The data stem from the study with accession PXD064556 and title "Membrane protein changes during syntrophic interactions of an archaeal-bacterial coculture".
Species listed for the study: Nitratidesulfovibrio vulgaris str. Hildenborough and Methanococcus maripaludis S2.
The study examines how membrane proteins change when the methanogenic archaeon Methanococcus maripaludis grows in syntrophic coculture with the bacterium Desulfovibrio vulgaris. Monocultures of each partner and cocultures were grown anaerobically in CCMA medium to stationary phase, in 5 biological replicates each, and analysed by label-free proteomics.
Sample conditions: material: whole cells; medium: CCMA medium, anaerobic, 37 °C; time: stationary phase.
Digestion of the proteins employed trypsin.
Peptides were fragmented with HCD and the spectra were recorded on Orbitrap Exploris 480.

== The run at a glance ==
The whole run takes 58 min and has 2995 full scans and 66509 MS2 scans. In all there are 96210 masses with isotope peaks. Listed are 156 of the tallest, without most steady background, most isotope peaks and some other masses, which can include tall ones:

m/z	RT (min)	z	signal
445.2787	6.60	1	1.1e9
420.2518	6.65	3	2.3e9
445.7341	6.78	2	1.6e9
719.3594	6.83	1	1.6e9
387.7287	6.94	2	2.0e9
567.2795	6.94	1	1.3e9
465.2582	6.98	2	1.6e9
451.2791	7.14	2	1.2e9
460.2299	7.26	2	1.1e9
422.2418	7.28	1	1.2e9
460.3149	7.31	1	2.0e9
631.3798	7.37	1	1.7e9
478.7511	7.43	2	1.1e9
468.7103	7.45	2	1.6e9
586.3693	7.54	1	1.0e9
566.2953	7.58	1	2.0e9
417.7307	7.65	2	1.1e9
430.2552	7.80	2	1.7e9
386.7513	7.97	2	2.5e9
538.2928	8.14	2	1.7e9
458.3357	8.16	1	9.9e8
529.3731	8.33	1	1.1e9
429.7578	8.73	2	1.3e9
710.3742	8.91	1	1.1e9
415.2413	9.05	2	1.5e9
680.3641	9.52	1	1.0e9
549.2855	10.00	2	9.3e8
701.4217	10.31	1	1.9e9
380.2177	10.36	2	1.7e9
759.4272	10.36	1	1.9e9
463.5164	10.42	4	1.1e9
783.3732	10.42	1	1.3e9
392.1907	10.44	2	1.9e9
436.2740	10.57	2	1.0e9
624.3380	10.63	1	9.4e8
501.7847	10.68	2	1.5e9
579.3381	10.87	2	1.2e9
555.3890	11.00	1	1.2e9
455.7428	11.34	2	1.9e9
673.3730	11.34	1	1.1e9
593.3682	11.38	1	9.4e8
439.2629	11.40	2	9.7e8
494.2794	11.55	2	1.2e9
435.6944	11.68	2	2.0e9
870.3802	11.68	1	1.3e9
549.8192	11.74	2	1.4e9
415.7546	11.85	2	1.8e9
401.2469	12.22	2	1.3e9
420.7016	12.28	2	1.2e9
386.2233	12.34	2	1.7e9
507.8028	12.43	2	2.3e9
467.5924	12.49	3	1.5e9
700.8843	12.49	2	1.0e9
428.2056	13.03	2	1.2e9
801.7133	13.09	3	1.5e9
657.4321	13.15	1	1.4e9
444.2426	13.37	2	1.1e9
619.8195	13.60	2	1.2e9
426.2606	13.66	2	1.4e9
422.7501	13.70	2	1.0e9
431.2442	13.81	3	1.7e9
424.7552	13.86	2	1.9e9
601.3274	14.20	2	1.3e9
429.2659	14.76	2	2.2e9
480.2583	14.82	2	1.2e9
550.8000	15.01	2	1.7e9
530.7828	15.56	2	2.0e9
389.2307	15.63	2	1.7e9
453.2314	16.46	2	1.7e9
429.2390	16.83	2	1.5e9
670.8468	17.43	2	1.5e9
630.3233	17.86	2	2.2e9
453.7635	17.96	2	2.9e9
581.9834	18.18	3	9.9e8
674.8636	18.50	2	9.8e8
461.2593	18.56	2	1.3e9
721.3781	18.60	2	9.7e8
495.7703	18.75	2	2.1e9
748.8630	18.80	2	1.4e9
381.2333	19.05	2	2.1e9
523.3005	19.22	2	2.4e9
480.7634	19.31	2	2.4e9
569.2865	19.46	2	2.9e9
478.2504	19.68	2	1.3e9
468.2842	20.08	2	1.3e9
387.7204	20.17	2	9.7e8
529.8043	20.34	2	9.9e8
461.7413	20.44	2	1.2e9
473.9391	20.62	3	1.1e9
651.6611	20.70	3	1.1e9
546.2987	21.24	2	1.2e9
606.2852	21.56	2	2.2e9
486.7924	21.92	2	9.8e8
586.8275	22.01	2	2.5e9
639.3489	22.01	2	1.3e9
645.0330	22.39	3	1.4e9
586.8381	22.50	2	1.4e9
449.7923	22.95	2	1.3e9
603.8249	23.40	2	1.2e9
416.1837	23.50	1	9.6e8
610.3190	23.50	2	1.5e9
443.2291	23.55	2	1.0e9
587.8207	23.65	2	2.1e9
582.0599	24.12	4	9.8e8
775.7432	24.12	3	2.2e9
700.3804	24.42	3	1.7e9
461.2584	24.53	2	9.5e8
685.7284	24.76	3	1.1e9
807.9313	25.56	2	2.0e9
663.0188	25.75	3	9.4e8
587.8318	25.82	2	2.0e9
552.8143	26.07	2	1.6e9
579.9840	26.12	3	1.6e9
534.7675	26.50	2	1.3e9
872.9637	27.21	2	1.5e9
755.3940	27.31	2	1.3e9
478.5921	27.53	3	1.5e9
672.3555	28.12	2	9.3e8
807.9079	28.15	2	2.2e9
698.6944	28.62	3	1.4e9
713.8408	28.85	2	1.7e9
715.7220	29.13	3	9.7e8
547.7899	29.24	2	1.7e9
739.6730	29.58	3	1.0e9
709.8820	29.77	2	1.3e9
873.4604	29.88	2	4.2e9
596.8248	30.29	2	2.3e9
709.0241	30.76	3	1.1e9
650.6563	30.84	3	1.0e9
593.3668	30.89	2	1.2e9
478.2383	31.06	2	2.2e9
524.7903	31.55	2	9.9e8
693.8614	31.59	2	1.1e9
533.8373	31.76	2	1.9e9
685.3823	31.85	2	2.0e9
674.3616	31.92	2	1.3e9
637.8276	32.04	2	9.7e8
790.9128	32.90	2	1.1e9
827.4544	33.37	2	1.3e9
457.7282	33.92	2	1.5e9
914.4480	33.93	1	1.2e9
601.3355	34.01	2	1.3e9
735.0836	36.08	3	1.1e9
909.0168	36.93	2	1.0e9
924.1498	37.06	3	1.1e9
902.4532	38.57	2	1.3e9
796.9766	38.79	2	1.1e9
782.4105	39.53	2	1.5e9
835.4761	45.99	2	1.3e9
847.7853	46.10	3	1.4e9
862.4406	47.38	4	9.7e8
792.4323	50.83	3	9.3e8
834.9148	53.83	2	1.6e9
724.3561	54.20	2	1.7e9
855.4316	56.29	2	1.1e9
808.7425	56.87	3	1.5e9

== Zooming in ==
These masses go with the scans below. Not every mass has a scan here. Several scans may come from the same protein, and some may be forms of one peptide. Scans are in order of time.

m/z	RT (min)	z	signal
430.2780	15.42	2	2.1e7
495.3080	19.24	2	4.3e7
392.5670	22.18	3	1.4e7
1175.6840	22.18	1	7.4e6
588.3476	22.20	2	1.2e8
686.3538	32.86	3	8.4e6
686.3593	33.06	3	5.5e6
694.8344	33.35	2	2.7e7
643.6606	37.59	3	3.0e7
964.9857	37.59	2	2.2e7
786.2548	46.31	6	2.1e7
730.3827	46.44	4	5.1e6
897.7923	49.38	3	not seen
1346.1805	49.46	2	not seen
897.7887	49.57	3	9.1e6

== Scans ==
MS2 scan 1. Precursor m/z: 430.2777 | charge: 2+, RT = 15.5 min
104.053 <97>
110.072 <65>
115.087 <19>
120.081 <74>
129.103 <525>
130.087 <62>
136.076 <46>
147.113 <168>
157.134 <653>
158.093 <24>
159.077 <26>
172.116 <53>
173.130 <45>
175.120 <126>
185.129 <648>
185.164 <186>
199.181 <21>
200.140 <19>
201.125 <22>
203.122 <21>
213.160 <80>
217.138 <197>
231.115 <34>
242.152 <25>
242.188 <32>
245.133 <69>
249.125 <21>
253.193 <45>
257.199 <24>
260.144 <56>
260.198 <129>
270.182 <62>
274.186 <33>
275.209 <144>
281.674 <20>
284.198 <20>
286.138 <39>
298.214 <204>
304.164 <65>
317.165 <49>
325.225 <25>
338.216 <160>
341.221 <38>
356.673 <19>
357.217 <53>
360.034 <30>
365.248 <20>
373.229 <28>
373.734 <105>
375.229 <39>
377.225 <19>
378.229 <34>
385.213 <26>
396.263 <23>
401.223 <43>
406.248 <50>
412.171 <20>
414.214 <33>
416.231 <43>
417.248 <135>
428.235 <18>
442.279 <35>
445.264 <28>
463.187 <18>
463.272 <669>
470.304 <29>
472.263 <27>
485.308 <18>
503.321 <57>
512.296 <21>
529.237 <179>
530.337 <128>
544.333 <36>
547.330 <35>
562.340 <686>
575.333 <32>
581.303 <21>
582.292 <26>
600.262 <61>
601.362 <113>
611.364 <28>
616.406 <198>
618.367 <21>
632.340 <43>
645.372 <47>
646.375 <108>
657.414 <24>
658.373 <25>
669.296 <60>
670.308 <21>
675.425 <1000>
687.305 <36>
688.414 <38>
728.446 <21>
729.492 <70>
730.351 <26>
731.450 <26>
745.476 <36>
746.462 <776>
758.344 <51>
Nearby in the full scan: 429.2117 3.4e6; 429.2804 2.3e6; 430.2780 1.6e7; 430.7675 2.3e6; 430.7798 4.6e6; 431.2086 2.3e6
Assignments: 147.11 = y1, 275.21 = y2, 406.25 = y3, 463.27 = y4, 562.34 = y5, 281.67 = y5^2, 675.43 = y6, 338.22 = y6^2, 746.46 = y7, 373.73 = y7^2, 185.13 = b2, 298.21 = b3, 129.10 = y1-H2O, 130.09 = y1-NH3, 257.20 = y2-H2O, 445.26 = y4-H2O, 157.13 = a2, 185.16 = internal-LV-CO, 213.16 = internal-LV, 260.14 = internal-MK, 270.18 = internal-LVG, 284.20 = internal-ALV, 317.17 = internal-GMK, 341.22 = internal-ALVG, 401.22 = internal-LVGM, 416.23 = internal-VGMK, 104.05 = imm. M
Putative peptide: LALVGMKK (99%)
Further peaks fit a co-eluting peptide: RAGEDASALIER, charge 3, m/z 429.90; its peaks: 175.12 = y1, 304.16 = y2, 414.21 = b4, 417.25 = y3, 529.24 = b5, 687.31 = b7, 758.34 = b8

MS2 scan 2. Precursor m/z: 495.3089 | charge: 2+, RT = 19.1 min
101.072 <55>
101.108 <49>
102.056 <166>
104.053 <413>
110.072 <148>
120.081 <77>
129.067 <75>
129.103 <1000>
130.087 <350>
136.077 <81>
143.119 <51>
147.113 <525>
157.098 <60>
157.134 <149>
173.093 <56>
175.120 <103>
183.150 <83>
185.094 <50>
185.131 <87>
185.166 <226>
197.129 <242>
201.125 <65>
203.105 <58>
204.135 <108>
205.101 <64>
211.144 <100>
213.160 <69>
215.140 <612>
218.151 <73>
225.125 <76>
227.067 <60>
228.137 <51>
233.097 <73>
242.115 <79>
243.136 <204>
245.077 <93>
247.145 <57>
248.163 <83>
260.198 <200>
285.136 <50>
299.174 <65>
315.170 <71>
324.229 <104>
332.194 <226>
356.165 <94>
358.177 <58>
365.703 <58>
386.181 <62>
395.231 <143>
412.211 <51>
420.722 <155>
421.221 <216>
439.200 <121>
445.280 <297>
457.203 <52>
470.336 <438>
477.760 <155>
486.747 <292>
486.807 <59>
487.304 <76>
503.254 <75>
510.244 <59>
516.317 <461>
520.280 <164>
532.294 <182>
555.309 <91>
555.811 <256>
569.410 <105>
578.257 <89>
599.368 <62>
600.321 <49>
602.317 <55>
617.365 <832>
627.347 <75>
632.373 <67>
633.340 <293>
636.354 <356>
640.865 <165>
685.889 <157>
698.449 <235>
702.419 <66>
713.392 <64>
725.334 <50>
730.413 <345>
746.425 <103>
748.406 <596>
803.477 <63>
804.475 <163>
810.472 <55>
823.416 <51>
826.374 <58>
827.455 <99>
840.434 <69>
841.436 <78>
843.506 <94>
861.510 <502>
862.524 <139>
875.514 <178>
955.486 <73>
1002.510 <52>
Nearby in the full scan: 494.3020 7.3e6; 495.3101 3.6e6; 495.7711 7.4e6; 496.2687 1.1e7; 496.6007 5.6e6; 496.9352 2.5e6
Assignments: 147.11 = y1, 260.20 = y2, 470.34 = y4, 569.41 = y5, 698.45 = y6, 861.51 = y7, 520.28 = b4, 730.41 = b6, 843.51 = b7, 129.10 = y1-H2O, 130.09 = y1-NH3, 503.25 = b4-NH3, 713.39 = b6-NH3, 101.11 = a1, 702.42 = a6, 324.23 = internal-PII, 102.06 = imm. E, 136.08 = imm. Y
Putative peptide: KYEVPIIK (99%)
Further peaks fit a co-eluting peptide: ELMTAINAK, charge 2, m/z 495.77; its peaks: 218.15 = y2, 243.14 = b2, 332.19 = y3, 445.28 = y4, 516.32 = y5, 617.37 = y6, 748.41 = y7

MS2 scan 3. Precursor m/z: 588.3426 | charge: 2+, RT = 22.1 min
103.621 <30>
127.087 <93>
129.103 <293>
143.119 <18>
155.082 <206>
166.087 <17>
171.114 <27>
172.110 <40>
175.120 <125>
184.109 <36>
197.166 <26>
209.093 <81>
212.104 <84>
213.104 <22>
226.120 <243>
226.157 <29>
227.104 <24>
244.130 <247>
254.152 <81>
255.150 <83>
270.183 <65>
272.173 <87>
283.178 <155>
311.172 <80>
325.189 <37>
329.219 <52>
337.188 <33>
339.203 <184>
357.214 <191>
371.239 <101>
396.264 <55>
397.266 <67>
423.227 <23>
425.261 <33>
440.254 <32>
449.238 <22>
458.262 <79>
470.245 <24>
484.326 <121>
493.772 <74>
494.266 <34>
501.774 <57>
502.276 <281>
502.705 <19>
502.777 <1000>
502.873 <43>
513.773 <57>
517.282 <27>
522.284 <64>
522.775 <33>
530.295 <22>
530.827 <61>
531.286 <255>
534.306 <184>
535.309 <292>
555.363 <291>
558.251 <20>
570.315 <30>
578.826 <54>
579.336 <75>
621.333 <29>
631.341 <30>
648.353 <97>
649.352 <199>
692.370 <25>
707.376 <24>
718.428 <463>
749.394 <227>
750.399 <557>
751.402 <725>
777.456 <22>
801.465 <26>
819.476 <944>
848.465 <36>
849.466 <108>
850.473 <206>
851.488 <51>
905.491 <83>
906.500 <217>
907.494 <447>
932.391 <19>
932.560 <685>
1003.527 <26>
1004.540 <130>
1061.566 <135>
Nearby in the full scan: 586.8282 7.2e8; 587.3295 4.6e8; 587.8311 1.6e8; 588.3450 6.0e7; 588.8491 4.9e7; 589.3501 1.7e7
Assignments: 175.12 = y1, 272.17 = y2, 371.24 = y3, 484.33 = y4, 555.36 = y5, 718.43 = y6, 819.48 = y7, 932.56 = y8, 530.83 = y9^2, 244.13 = b2, 357.21 = b3, 458.26 = b4, 692.37 = b6, 801.47 = y7-H2O, 226.12 = b2-H2O, 227.10 = b2-NH3, 339.20 = b3-H2O, 440.25 = b4-H2O, 329.22 = a3, 579.34 = p-H2O^2, 449.24 = internal-LTYA
Putative peptide: DKLTYAIVPR (90%)
Further peaks fit a co-eluting peptide: LGPGVTNPYVR, charge 2, m/z 586.83; its peaks: 171.11 = b2, 325.19 = b4, 534.31 = y4, 648.35 = y5, 749.39 = y6, 848.47 = y7, 905.49 = y8

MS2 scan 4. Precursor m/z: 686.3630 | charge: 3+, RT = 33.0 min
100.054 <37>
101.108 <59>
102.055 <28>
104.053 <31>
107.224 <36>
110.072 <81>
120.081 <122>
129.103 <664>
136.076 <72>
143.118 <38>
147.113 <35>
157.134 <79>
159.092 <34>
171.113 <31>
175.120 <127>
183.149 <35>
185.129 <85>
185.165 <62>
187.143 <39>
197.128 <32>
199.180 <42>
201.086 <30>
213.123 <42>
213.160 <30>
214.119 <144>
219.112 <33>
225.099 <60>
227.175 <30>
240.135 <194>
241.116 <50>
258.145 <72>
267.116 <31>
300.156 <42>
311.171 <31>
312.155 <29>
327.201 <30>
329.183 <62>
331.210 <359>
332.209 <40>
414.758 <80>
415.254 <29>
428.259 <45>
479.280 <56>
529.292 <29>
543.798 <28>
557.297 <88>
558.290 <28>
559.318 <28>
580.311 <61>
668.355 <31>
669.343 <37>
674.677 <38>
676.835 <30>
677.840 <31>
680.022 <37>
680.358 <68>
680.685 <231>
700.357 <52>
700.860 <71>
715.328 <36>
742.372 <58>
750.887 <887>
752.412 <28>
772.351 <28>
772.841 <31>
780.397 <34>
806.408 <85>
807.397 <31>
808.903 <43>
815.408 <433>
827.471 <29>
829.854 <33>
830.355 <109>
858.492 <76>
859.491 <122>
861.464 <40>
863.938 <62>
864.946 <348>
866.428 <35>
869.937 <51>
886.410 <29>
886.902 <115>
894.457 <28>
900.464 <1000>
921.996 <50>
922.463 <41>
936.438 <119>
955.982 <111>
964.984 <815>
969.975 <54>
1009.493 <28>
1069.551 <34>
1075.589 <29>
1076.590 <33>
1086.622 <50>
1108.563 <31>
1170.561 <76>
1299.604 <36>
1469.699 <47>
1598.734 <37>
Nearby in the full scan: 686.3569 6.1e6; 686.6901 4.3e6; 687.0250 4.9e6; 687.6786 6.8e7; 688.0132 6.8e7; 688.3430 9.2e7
Assignments: 175.12 = y1, 331.21 = y3, 559.32 = y5, 414.76 = y7^2, 479.28 = y8^2, 543.80 = y9^2, 750.89 = y12^2, 815.41 = y13^2, 864.95 = y14^2, 900.46 = y15^2, 964.98 = y16^2, 258.15 = b2, 329.18 = b3, 557.30 = b5, 806.41 = b13^2, 863.94 = b14^2, 742.37 = y12-NH3^2, 955.98 = y16-H2O^2, 240.14 = b2-H2O, 241.12 = b2-NH3, 311.17 = b3-H2O, 312.16 = b3-NH3, 101.11 = a1, 680.36 = p-H2O^3, 680.69 = p-NH3^3, 143.12 = internal-AV-CO, 171.11 = internal-AV, 201.09 = internal-EA, 300.16 = internal-EAV, 102.06 = imm. E, 104.05 = imm. M, 159.09 = imm. W
Putative peptide: KEAVEPMWEELRLDVGR (90%)

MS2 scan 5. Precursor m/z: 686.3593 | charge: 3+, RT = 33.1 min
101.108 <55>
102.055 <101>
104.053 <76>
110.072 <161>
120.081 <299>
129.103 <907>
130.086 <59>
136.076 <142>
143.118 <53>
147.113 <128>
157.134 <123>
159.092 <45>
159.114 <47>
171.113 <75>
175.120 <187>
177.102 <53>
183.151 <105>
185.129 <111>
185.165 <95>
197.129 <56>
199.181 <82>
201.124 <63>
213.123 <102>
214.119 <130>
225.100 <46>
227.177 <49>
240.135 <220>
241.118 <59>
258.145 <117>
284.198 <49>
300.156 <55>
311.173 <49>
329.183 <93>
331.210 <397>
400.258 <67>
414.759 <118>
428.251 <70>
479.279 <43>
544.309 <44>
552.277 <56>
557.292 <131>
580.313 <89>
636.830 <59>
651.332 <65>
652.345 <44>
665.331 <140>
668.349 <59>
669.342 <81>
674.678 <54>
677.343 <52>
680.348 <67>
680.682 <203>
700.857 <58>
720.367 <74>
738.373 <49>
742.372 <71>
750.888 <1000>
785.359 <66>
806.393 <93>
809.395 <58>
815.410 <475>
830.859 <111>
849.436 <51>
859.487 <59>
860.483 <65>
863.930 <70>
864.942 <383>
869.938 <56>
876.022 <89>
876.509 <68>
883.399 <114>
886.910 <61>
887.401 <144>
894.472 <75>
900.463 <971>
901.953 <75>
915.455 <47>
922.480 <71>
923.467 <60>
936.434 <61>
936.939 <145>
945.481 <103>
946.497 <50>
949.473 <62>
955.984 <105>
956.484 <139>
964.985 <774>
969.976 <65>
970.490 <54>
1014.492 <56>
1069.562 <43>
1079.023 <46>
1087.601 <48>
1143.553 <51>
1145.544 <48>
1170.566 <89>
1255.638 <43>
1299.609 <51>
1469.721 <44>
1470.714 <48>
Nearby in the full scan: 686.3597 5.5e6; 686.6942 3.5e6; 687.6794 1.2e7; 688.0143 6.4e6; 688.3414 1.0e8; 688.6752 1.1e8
Same precursor as scan 4 and at about the same time. Shared peaks include scan 4's y3, y7^2, y8^2, y12^2, y13^2, y14^2, y15^2 and y16^2.
Assignments: 175.12 = y1, 331.21 = y3, 414.76 = y7^2, 479.28 = y8^2, 750.89 = y12^2, 815.41 = y13^2, 864.94 = y14^2, 900.46 = y15^2, 964.99 = y16^2, 258.15 = b2, 329.18 = b3, 428.25 = b4, 557.29 = b5, 863.93 = b14^2, 1069.56 = y9-NH3, 1255.64 = y10-NH3, 742.37 = y12-NH3^2, 955.98 = y16-H2O^2, 240.14 = b2-H2O, 241.12 = b2-NH3, 311.17 = b3-H2O, 101.11 = a1, 400.26 = a4, 680.35 = p-H2O^3, 680.68 = p-NH3^3, 143.12 = internal-AV-CO, 171.11 = internal-AV, 300.16 = internal-EAV, 102.06 = imm. E, 104.05 = imm. M, 159.09 = imm. W, 956.48 = y16-H2O^2 M+1
Putative peptide: KEAVEPMWEELRLDVGR (99%)

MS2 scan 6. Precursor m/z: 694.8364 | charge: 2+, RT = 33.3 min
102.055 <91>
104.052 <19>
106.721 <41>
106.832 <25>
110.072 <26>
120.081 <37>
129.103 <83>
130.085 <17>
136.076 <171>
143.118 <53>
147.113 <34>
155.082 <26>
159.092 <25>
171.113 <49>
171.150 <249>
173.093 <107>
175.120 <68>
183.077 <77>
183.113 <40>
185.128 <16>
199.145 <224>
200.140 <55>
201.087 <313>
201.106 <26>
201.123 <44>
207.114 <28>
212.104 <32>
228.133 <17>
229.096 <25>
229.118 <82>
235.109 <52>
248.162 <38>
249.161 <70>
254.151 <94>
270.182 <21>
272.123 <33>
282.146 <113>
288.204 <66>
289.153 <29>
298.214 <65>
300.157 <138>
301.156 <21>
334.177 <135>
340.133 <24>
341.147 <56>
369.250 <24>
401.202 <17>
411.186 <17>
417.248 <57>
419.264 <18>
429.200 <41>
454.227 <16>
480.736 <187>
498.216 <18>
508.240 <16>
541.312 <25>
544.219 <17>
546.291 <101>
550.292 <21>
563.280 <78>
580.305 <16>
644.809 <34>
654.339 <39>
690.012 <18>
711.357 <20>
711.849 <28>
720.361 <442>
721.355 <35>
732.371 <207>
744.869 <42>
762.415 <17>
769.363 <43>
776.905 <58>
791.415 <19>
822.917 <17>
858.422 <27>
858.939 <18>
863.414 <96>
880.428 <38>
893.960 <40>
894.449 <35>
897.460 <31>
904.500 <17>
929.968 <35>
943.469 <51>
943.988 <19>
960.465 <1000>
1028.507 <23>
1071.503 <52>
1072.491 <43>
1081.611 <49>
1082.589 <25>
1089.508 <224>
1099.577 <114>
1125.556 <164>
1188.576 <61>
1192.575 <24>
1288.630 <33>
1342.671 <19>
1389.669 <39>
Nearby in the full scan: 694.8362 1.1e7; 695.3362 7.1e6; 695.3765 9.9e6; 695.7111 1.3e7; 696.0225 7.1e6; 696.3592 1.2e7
Assignments: 175.12 = y1, 288.20 = y2, 417.25 = y3, 546.29 = y4, 732.37 = y5, 863.41 = y6, 960.47 = y7, 480.74 = y7^2, 1089.51 = y8, 1188.58 = y9, 201.09 = b2, 300.16 = b3, 429.20 = b4, 1071.50 = y8-H2O, 1072.49 = y8-NH3, 183.08 = b2-H2O, 282.15 = b3-H2O, 411.19 = b4-H2O, 508.24 = b5-H2O, 102.06 = a1, 173.09 = a2, 401.20 = a4, 143.12 = internal-AV-CO, 171.11 = internal-AV, 201.12 = internal-VE-CO, 229.12 = internal-VE, 104.05 = imm. M, 159.09 = imm. W
Putative peptide: EAVEPMWEELR (99%)

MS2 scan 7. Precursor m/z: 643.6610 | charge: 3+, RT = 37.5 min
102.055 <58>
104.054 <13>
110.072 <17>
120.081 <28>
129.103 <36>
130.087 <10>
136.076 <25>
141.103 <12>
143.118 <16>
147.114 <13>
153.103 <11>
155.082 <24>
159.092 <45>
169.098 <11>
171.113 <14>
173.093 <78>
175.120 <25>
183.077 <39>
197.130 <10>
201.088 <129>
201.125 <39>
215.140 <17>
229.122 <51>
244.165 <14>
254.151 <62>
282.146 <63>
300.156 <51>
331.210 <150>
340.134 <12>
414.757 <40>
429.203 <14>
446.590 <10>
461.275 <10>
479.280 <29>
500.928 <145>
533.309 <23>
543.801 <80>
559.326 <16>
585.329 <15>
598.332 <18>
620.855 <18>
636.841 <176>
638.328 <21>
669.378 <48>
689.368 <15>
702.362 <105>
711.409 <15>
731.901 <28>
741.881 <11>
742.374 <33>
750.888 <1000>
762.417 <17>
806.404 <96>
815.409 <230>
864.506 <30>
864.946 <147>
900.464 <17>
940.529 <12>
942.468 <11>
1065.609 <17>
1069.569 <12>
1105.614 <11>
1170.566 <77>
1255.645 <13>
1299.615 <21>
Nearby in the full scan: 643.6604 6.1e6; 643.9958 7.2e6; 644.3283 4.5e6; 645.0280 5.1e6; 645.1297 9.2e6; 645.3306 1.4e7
Relative to scan 5, the neutral mass is about 128.09 Da lighter. Recurring here: scan 5's y1, y3, y7^2, y8^2, y12^2, y13^2, y14^2 and y15^2. Moved by the same mass: scan 5's b3 to 201.09 (b2 here), b4 to 300.16 (b3 here), b5 to 429.20 (b4 here).
Assignments: 175.12 = y1, 331.21 = y3, 559.33 = y5, 414.76 = y7^2, 479.28 = y8^2, 543.80 = y9^2, 636.84 = y10^2, 702.36 = y11^2, 750.89 = y12^2, 815.41 = y13^2, 864.95 = y14^2, 900.46 = y15^2, 201.09 = b2, 300.16 = b3, 429.20 = b4, 742.37 = b12^2, 940.53 = y8-NH3, 1069.57 = y9-NH3, 1255.65 = y10-NH3, 741.88 = y12-H2O^2, 806.40 = y13-H2O^2, 183.08 = b2-H2O, 282.15 = b3-H2O, 102.06 = a1, 173.09 = a2, 143.12 = internal-AV-CO, 171.11 = internal-AV, 104.05 = imm. M, 159.09 = imm. W
Putative peptide: EAVEPMWEELRLDVGR (99%)

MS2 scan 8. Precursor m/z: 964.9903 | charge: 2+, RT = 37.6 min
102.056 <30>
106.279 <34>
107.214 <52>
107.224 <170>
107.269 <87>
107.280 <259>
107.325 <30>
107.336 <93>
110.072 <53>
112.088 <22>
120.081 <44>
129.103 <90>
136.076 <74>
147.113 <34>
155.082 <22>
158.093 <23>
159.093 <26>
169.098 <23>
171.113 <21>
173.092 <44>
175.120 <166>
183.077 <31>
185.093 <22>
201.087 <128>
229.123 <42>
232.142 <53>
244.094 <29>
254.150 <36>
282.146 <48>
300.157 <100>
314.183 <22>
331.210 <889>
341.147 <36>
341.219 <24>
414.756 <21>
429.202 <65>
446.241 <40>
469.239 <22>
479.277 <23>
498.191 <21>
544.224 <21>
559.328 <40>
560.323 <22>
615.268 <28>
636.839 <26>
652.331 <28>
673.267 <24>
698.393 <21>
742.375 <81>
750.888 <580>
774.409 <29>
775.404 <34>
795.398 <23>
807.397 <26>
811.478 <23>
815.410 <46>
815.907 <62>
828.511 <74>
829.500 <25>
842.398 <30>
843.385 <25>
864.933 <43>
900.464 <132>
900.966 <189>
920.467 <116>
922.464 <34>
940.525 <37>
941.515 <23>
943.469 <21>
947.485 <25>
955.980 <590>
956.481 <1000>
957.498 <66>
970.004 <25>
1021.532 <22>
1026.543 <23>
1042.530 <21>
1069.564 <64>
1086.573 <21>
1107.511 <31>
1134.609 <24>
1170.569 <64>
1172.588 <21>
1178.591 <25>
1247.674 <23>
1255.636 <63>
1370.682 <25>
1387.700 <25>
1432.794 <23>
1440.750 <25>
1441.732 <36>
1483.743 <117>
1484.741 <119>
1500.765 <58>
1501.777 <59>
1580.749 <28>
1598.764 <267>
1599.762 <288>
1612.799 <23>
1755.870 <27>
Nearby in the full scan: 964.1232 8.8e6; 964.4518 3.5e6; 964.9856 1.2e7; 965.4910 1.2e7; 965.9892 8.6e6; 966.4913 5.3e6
The same neutral mass as scan 7, at another charge and at about the same time. Recurring here: scan 7's y3, y5, y8^2, y10^2, y12^2, y13^2, y14^2 and y15^2.
Assignments: 175.12 = y1, 232.14 = y2, 331.21 = y3, 446.24 = y4, 559.33 = y5, 828.51 = y7, 479.28 = y8^2, 1086.57 = y9, 636.84 = y10^2, 1500.77 = y12, 750.89 = y12^2, 815.41 = y13^2, 864.93 = y14^2, 900.46 = y15^2, 201.09 = b2, 300.16 = b3, 429.20 = b4, 843.39 = b7, 1483.74 = b12, 742.38 = b12^2, 1598.76 = b13, 158.09 = y1-NH3, 314.18 = y3-NH3, 698.39 = y6-NH3, 811.48 = y7-NH3, 940.53 = y8-NH3, 1069.56 = y9-NH3, 1255.64 = y10-NH3, 1612.80 = y13-NH3, 183.08 = b2-H2O, 282.15 = b3-H2O, 1580.75 = b13-H2O, 102.06 = a1, 173.09 = a2, 955.98 = p-H2O^2, 956.48 = p-NH3^2, 171.11 = internal-AV, 544.22 = internal-EPMW, 673.27 = internal-PMWEE, 112.09 = imm. R-NH3, 159.09 = imm. W, 815.91 = y13^2 M+1, 900.97 = y15^2 M+1, 1484.74 = b12 M+1, 1501.78 = y12 M+1, 1599.76 = b13 M+1
Putative peptide: EAVEPMWEELRLDVGR (99%)

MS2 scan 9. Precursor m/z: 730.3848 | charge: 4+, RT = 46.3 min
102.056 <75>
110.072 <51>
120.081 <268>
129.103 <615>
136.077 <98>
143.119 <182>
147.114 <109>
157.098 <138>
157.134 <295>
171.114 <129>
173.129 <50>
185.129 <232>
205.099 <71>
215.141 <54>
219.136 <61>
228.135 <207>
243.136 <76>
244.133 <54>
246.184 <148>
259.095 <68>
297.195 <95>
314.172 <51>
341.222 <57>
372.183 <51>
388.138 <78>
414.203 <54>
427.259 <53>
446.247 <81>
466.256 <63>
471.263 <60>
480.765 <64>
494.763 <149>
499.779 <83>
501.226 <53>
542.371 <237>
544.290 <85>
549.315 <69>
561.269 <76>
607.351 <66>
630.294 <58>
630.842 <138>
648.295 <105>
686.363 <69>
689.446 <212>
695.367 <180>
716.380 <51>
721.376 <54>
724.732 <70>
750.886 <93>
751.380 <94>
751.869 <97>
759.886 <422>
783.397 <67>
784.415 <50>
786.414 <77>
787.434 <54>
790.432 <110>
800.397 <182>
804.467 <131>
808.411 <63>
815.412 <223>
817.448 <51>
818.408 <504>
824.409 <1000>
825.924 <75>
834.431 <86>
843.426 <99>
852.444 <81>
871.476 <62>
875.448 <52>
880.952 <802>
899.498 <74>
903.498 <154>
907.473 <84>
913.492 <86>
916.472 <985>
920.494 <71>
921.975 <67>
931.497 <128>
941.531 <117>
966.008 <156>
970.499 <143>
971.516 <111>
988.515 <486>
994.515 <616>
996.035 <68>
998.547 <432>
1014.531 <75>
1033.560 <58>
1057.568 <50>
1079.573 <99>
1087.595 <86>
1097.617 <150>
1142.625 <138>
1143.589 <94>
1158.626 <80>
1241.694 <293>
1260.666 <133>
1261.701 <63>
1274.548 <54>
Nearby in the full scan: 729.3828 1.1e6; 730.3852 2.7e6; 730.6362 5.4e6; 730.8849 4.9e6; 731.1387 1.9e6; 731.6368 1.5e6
Assignments: 147.11 = y1, 246.18 = y2, 542.37 = y5, 689.45 = y6, 804.47 = y7, 941.53 = y8, 471.26 = y8^2, 998.55 = y9, 499.78 = y9^2, 1097.62 = y10, 549.32 = y10^2, 1260.67 = y11, 630.84 = y11^2, 695.37 = y12^2, 759.89 = y13^2, 824.41 = y14^2, 880.95 = y15^2, 916.47 = y16^2, 966.01 = y17^2, 994.52 = y18^2, 1079.57 = y20^2, 205.10 = b2, 446.25 = b4, 561.27 = b5, 648.30 = b6, 818.41 = b8, 931.50 = b9, 988.52 = b10, 1087.60 = b11, 1158.63 = b12, 129.10 = y1-H2O, 787.43 = y7-NH3, 686.36 = y12-H2O^2, 750.89 = y13-H2O^2, 751.38 = y13-NH3^2, 815.41 = y14-H2O^2, 907.47 = y16-H2O^2, 630.29 = b6-H2O, 800.40 = b8-H2O, 913.49 = b9-H2O, 970.50 = b10-H2O, 903.50 = a9, 143.12 = internal-GL-CO, 157.10 = internal-GV, 171.11 = internal-GL, 215.14 = internal-IE-CO, 228.14 = internal-GIG, 243.14 = internal-IE, 259.10 = internal-EE, 297.20 = internal-PAK, 314.17 = internal-AIE, 341.22 = internal-LGIG, 388.14 = internal-EEE, 414.20 = internal-GLQD, 501.23 = internal-IEEE, 102.06 = imm. E, 110.07 = imm. H, 120.08 = imm. F, 136.08 = imm. Y
Putative peptide: FGLQDSLGIGVAIEEEYVGHDFPAKVK (99%)
Further peaks fit a co-eluting peptide: LALELDMIDKVIS, charge 2, m/z 730.41; its peaks: 185.13 = b2, 219.14 = y2, 427.26 = b4, 786.41 = b7, 899.50 = b8, 1014.53 = b9, 1033.56 = y9, 1142.63 = b10, 1241.69 = b11

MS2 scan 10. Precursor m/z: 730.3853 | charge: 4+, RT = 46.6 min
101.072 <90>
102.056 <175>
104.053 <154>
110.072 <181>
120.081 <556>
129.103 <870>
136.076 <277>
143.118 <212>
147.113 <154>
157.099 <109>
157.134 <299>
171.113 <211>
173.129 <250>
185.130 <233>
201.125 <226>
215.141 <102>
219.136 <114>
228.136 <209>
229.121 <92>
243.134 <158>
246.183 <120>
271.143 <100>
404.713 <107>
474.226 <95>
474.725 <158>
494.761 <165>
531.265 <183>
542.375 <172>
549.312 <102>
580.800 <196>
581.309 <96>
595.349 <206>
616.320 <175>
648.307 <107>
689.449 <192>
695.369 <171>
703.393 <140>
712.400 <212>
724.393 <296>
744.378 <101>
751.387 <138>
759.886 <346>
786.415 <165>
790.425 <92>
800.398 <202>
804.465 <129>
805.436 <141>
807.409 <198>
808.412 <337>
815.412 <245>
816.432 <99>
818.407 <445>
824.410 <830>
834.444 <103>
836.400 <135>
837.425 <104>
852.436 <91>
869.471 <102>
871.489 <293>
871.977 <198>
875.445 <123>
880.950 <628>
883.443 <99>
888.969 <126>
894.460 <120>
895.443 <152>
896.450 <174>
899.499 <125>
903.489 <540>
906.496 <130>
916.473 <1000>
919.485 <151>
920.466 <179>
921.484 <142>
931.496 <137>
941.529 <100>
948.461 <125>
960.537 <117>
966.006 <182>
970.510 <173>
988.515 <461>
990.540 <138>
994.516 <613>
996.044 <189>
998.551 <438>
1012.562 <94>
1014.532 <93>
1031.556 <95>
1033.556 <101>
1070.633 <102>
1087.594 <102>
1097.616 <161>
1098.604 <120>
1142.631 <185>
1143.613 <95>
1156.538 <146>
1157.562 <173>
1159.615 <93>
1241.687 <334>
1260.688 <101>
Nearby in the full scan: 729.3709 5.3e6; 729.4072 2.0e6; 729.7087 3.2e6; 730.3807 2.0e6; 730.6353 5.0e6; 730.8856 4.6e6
The same precursor as scan 9 and at about the same time. The peaks in common include that scan's y11, y12^2, y13^2, y14^2, y15^2, y16^2, y17^2 and y18^2.
Assignments: 147.11 = y1, 246.18 = y2, 542.38 = y5, 689.45 = y6, 804.47 = y7, 941.53 = y8, 998.55 = y9, 1097.62 = y10, 549.31 = y10^2, 1260.69 = y11, 695.37 = y12^2, 759.89 = y13^2, 824.41 = y14^2, 880.95 = y15^2, 916.47 = y16^2, 966.01 = y17^2, 994.52 = y18^2, 648.31 = b6, 818.41 = b8, 931.50 = b9, 988.52 = b10, 1087.59 = b11, 129.10 = y1-H2O, 815.41 = y14-H2O^2, 800.40 = b8-H2O, 970.51 = b10-H2O, 228.14 = internal-GIG, 101.07 = imm. Q, 102.06 = imm. E, 110.07 = imm. H, 120.08 = imm. F, 136.08 = imm. Y
Putative peptide: FGLQDSLGIGVAIEEEYVGHDFPAKVK (99%)

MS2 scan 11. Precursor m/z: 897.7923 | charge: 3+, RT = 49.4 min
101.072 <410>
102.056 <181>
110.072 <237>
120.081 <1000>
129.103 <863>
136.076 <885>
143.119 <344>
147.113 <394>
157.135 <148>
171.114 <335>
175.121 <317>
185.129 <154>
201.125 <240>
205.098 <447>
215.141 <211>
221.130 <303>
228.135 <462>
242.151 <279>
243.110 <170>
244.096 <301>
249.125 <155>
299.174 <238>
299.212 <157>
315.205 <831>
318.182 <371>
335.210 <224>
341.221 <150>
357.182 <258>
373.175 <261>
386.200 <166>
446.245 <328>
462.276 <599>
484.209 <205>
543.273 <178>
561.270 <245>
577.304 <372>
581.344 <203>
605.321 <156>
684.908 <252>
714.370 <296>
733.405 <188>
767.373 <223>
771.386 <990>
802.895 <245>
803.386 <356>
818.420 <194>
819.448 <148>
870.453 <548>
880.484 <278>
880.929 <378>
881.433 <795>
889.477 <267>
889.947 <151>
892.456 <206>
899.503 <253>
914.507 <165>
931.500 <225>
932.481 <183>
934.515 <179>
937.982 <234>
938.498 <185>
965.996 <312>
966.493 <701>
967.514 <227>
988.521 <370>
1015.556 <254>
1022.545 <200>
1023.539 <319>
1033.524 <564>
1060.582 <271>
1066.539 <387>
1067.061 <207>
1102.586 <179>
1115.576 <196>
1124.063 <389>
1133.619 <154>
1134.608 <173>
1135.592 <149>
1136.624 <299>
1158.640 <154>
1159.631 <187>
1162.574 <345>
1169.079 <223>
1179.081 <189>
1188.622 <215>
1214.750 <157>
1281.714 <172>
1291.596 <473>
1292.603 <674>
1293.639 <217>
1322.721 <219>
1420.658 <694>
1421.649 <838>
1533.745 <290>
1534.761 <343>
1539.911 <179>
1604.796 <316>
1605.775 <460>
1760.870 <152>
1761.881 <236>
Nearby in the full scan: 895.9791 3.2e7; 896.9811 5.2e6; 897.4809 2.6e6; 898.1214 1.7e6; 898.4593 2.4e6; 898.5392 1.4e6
Relative to scan 9, this peptide measures about 227.16 Da lighter. Recurring here: that scan's b2, b4, b5, b8, b9, b10, b12 and y1. Moved by the same mass, divided by the ion's charge: scan 9's y7 to 577.30 (y5 here), y8 to 714.37 (y6 here), y9 to 771.39 (y7 here), y9^2 to 386.20 (y7^2 here), y10 to 870.45 (y8 here).
Assignments: 147.11 = y1, 315.21 = y3, 462.28 = y4, 577.30 = y5, 714.37 = y6, 771.39 = y7, 386.20 = y7^2, 870.45 = y8, 1033.52 = y9, 1162.57 = y10, 1291.60 = y11, 1420.66 = y12, 1533.75 = y13, 767.37 = y13^2, 1604.80 = y14, 802.90 = y14^2, 1760.87 = y16, 880.93 = y16^2, 966.00 = y18^2, 1022.55 = y19^2, 205.10 = b2, 318.18 = b3, 446.25 = b4, 561.27 = b5, 818.42 = b8, 931.50 = b9, 988.52 = b10, 1158.64 = b12, 129.10 = y1-H2O, 201.13 = y2-NH3, 1179.08 = y22-NH3^2, 543.27 = b5-H2O, 228.14 = internal-GIG, 299.17 = internal-GLQ, 341.22 = internal-LGIG, 357.18 = internal-LQD, 373.18 = internal-DSLG, 101.07 = imm. Q, 102.06 = imm. E, 110.07 = imm. H, 120.08 = imm. F, 136.08 = imm. Y, 881.43 = y16^2 M+1, 966.49 = y18^2 M+1, 1292.60 = y11 M+1, 1534.76 = y13 M+1, 1761.88 = y16 M+1
Putative peptide: FGLQDSLGIGVAIEEEYVGHDFPAK (99%)

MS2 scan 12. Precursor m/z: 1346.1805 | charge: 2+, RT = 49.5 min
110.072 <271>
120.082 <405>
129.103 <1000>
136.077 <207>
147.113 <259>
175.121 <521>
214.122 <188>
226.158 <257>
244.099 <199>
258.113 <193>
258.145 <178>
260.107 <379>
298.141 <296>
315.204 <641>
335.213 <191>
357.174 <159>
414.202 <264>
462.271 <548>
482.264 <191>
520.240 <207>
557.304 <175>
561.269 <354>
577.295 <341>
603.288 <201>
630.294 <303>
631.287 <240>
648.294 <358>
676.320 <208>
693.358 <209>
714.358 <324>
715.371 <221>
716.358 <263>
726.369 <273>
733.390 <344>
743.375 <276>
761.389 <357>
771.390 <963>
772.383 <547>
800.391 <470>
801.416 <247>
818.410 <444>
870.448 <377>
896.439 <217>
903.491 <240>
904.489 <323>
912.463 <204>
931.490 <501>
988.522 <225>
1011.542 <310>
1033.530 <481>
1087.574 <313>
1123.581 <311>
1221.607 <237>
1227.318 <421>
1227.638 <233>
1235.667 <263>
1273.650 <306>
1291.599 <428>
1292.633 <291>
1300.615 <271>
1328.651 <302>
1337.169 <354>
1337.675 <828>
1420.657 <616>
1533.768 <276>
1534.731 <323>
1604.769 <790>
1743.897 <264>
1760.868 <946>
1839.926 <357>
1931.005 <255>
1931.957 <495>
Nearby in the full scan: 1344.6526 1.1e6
The same neutral mass as scan 11, at another charge and at about the same time. Recurring here: scan 11's y6, y7, y8, y9, y11, y12, y14 and y16.
Assignments: 147.11 = y1, 315.20 = y3, 462.27 = y4, 577.30 = y5, 714.36 = y6, 771.39 = y7, 870.45 = y8, 1033.53 = y9, 1291.60 = y11, 1420.66 = y12, 1604.77 = y14, 1760.87 = y16, 561.27 = b5, 648.29 = b6, 761.39 = b7, 818.41 = b8, 931.49 = b9, 988.52 = b10, 1087.57 = b11, 129.10 = y1-H2O, 630.29 = b6-H2O, 743.38 = b7-H2O, 800.39 = b8-H2O, 733.39 = a7, 903.49 = a9, 1337.17 = p-H2O^2, 1337.68 = p-NH3^2, 258.15 = internal-SLG, 414.20 = internal-GLQD, 110.07 = imm. H, 120.08 = imm. F, 136.08 = imm. Y
Putative peptide: FGLQDSLGIGVAIEEEYVGHDFPAK (99%)

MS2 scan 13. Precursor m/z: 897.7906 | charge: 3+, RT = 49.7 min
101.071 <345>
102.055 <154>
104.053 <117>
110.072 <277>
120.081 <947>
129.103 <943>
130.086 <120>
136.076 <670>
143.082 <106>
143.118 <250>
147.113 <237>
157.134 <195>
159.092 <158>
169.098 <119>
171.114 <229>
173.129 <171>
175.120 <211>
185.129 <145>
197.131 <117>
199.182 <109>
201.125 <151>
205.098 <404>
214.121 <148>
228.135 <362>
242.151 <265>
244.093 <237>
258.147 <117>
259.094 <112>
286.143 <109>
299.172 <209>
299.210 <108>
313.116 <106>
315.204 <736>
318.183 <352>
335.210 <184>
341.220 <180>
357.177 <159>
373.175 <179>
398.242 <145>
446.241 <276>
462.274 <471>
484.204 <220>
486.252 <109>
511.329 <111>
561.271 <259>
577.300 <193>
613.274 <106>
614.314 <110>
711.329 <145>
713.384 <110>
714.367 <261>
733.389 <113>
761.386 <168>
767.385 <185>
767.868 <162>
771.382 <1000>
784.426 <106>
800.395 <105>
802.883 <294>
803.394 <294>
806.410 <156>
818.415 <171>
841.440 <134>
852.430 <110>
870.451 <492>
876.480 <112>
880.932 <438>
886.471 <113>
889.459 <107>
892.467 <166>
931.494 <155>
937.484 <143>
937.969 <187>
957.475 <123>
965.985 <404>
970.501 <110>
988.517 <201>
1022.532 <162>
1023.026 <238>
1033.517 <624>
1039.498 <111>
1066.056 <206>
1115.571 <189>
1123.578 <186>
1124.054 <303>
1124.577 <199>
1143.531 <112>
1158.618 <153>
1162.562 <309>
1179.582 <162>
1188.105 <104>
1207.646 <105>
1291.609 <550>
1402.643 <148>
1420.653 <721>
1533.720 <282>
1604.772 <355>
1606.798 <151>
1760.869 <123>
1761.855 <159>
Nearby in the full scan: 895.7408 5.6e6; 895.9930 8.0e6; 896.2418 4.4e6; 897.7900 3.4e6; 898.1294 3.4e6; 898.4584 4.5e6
Same neutral mass as scan 12, in a different charge state and at about the same time. The peaks in common include scan 12's y6, y7, y8, y9, y11, y12, y14 and y16.
Assignments: 147.11 = y1, 315.20 = y3, 462.27 = y4, 577.30 = y5, 714.37 = y6, 771.38 = y7, 870.45 = y8, 1033.52 = y9, 1162.56 = y10, 1291.61 = y11, 1420.65 = y12, 1533.72 = y13, 1604.77 = y14, 802.88 = y14^2, 852.43 = y15^2, 1760.87 = y16, 880.93 = y16^2, 937.48 = y17^2, 965.99 = y18^2, 1022.53 = y19^2, 1066.06 = y20^2, 205.10 = b2, 318.18 = b3, 446.24 = b4, 561.27 = b5, 761.39 = b7, 818.42 = b8, 931.49 = b9, 988.52 = b10, 1158.62 = b12, 129.10 = y1-H2O, 130.09 = y1-NH3, 201.13 = y2-NH3, 1402.64 = y12-H2O, 957.48 = y18-NH3^2, 800.40 = b8-H2O, 970.50 = b10-H2O, 733.39 = a7, 143.12 = internal-GL-CO, 157.13 = internal-AI-CO, 169.10 = internal-PA, 171.11 = internal-GL, 185.13 = internal-AI, 228.14 = internal-GIG, 242.15 = internal-LQ, 244.09 = internal-QD, 258.15 = internal-SLG, 259.09 = internal-EE, 299.17 = internal-GLQ, 341.22 = internal-LGIG, 357.18 = internal-LQD, 373.18 = internal-DSLG, 101.07 = imm. Q, 102.06 = imm. E, 110.07 = imm. H, 120.08 = imm. F, 136.08 = imm. Y, 1023.03 = y19^2 M+1
Putative peptide: FGLQDSLGIGVAIEEEYVGHDFPAK (99%)

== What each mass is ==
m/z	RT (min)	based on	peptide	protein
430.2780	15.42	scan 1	LALVGMKK	DVU_1597
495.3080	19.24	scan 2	KYEVPIIK	DVU_1597
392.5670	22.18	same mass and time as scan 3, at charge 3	DKLTYAIVPR	DVU_1597
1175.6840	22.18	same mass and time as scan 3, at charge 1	DKLTYAIVPR	DVU_1597
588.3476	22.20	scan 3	DKLTYAIVPR	DVU_1597
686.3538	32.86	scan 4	KEAVEPMWEELRLDVGR	DVU_1597
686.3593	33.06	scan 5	KEAVEPMWEELRLDVGR	DVU_1597
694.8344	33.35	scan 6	EAVEPMWEELR	DVU_1597
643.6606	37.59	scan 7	EAVEPMWEELRLDVGR	DVU_1597
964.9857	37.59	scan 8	EAVEPMWEELRLDVGR	DVU_1597
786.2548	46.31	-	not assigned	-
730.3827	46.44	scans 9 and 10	FGLQDSLGIGVAIEEEYVGHDFPAKVK	DVU_1597
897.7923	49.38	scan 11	FGLQDSLGIGVAIEEEYVGHDFPAK	DVU_1597
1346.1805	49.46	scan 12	FGLQDSLGIGVAIEEEYVGHDFPAK	DVU_1597
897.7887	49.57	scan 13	FGLQDSLGIGVAIEEEYVGHDFPAK	DVU_1597

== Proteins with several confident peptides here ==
- Scans 1, 2, 3, 4, 5, 6, 7, 8, 9, 10, 11, 12 and 13: 8 peptides of Sulfite reductase, assimilatory-type (DVU_1597, Q05805, Nitratidesulfovibrio vulgaris). These scans cover residues 13-22, 42-49, 56-79 and 99-125 of its 218 residues.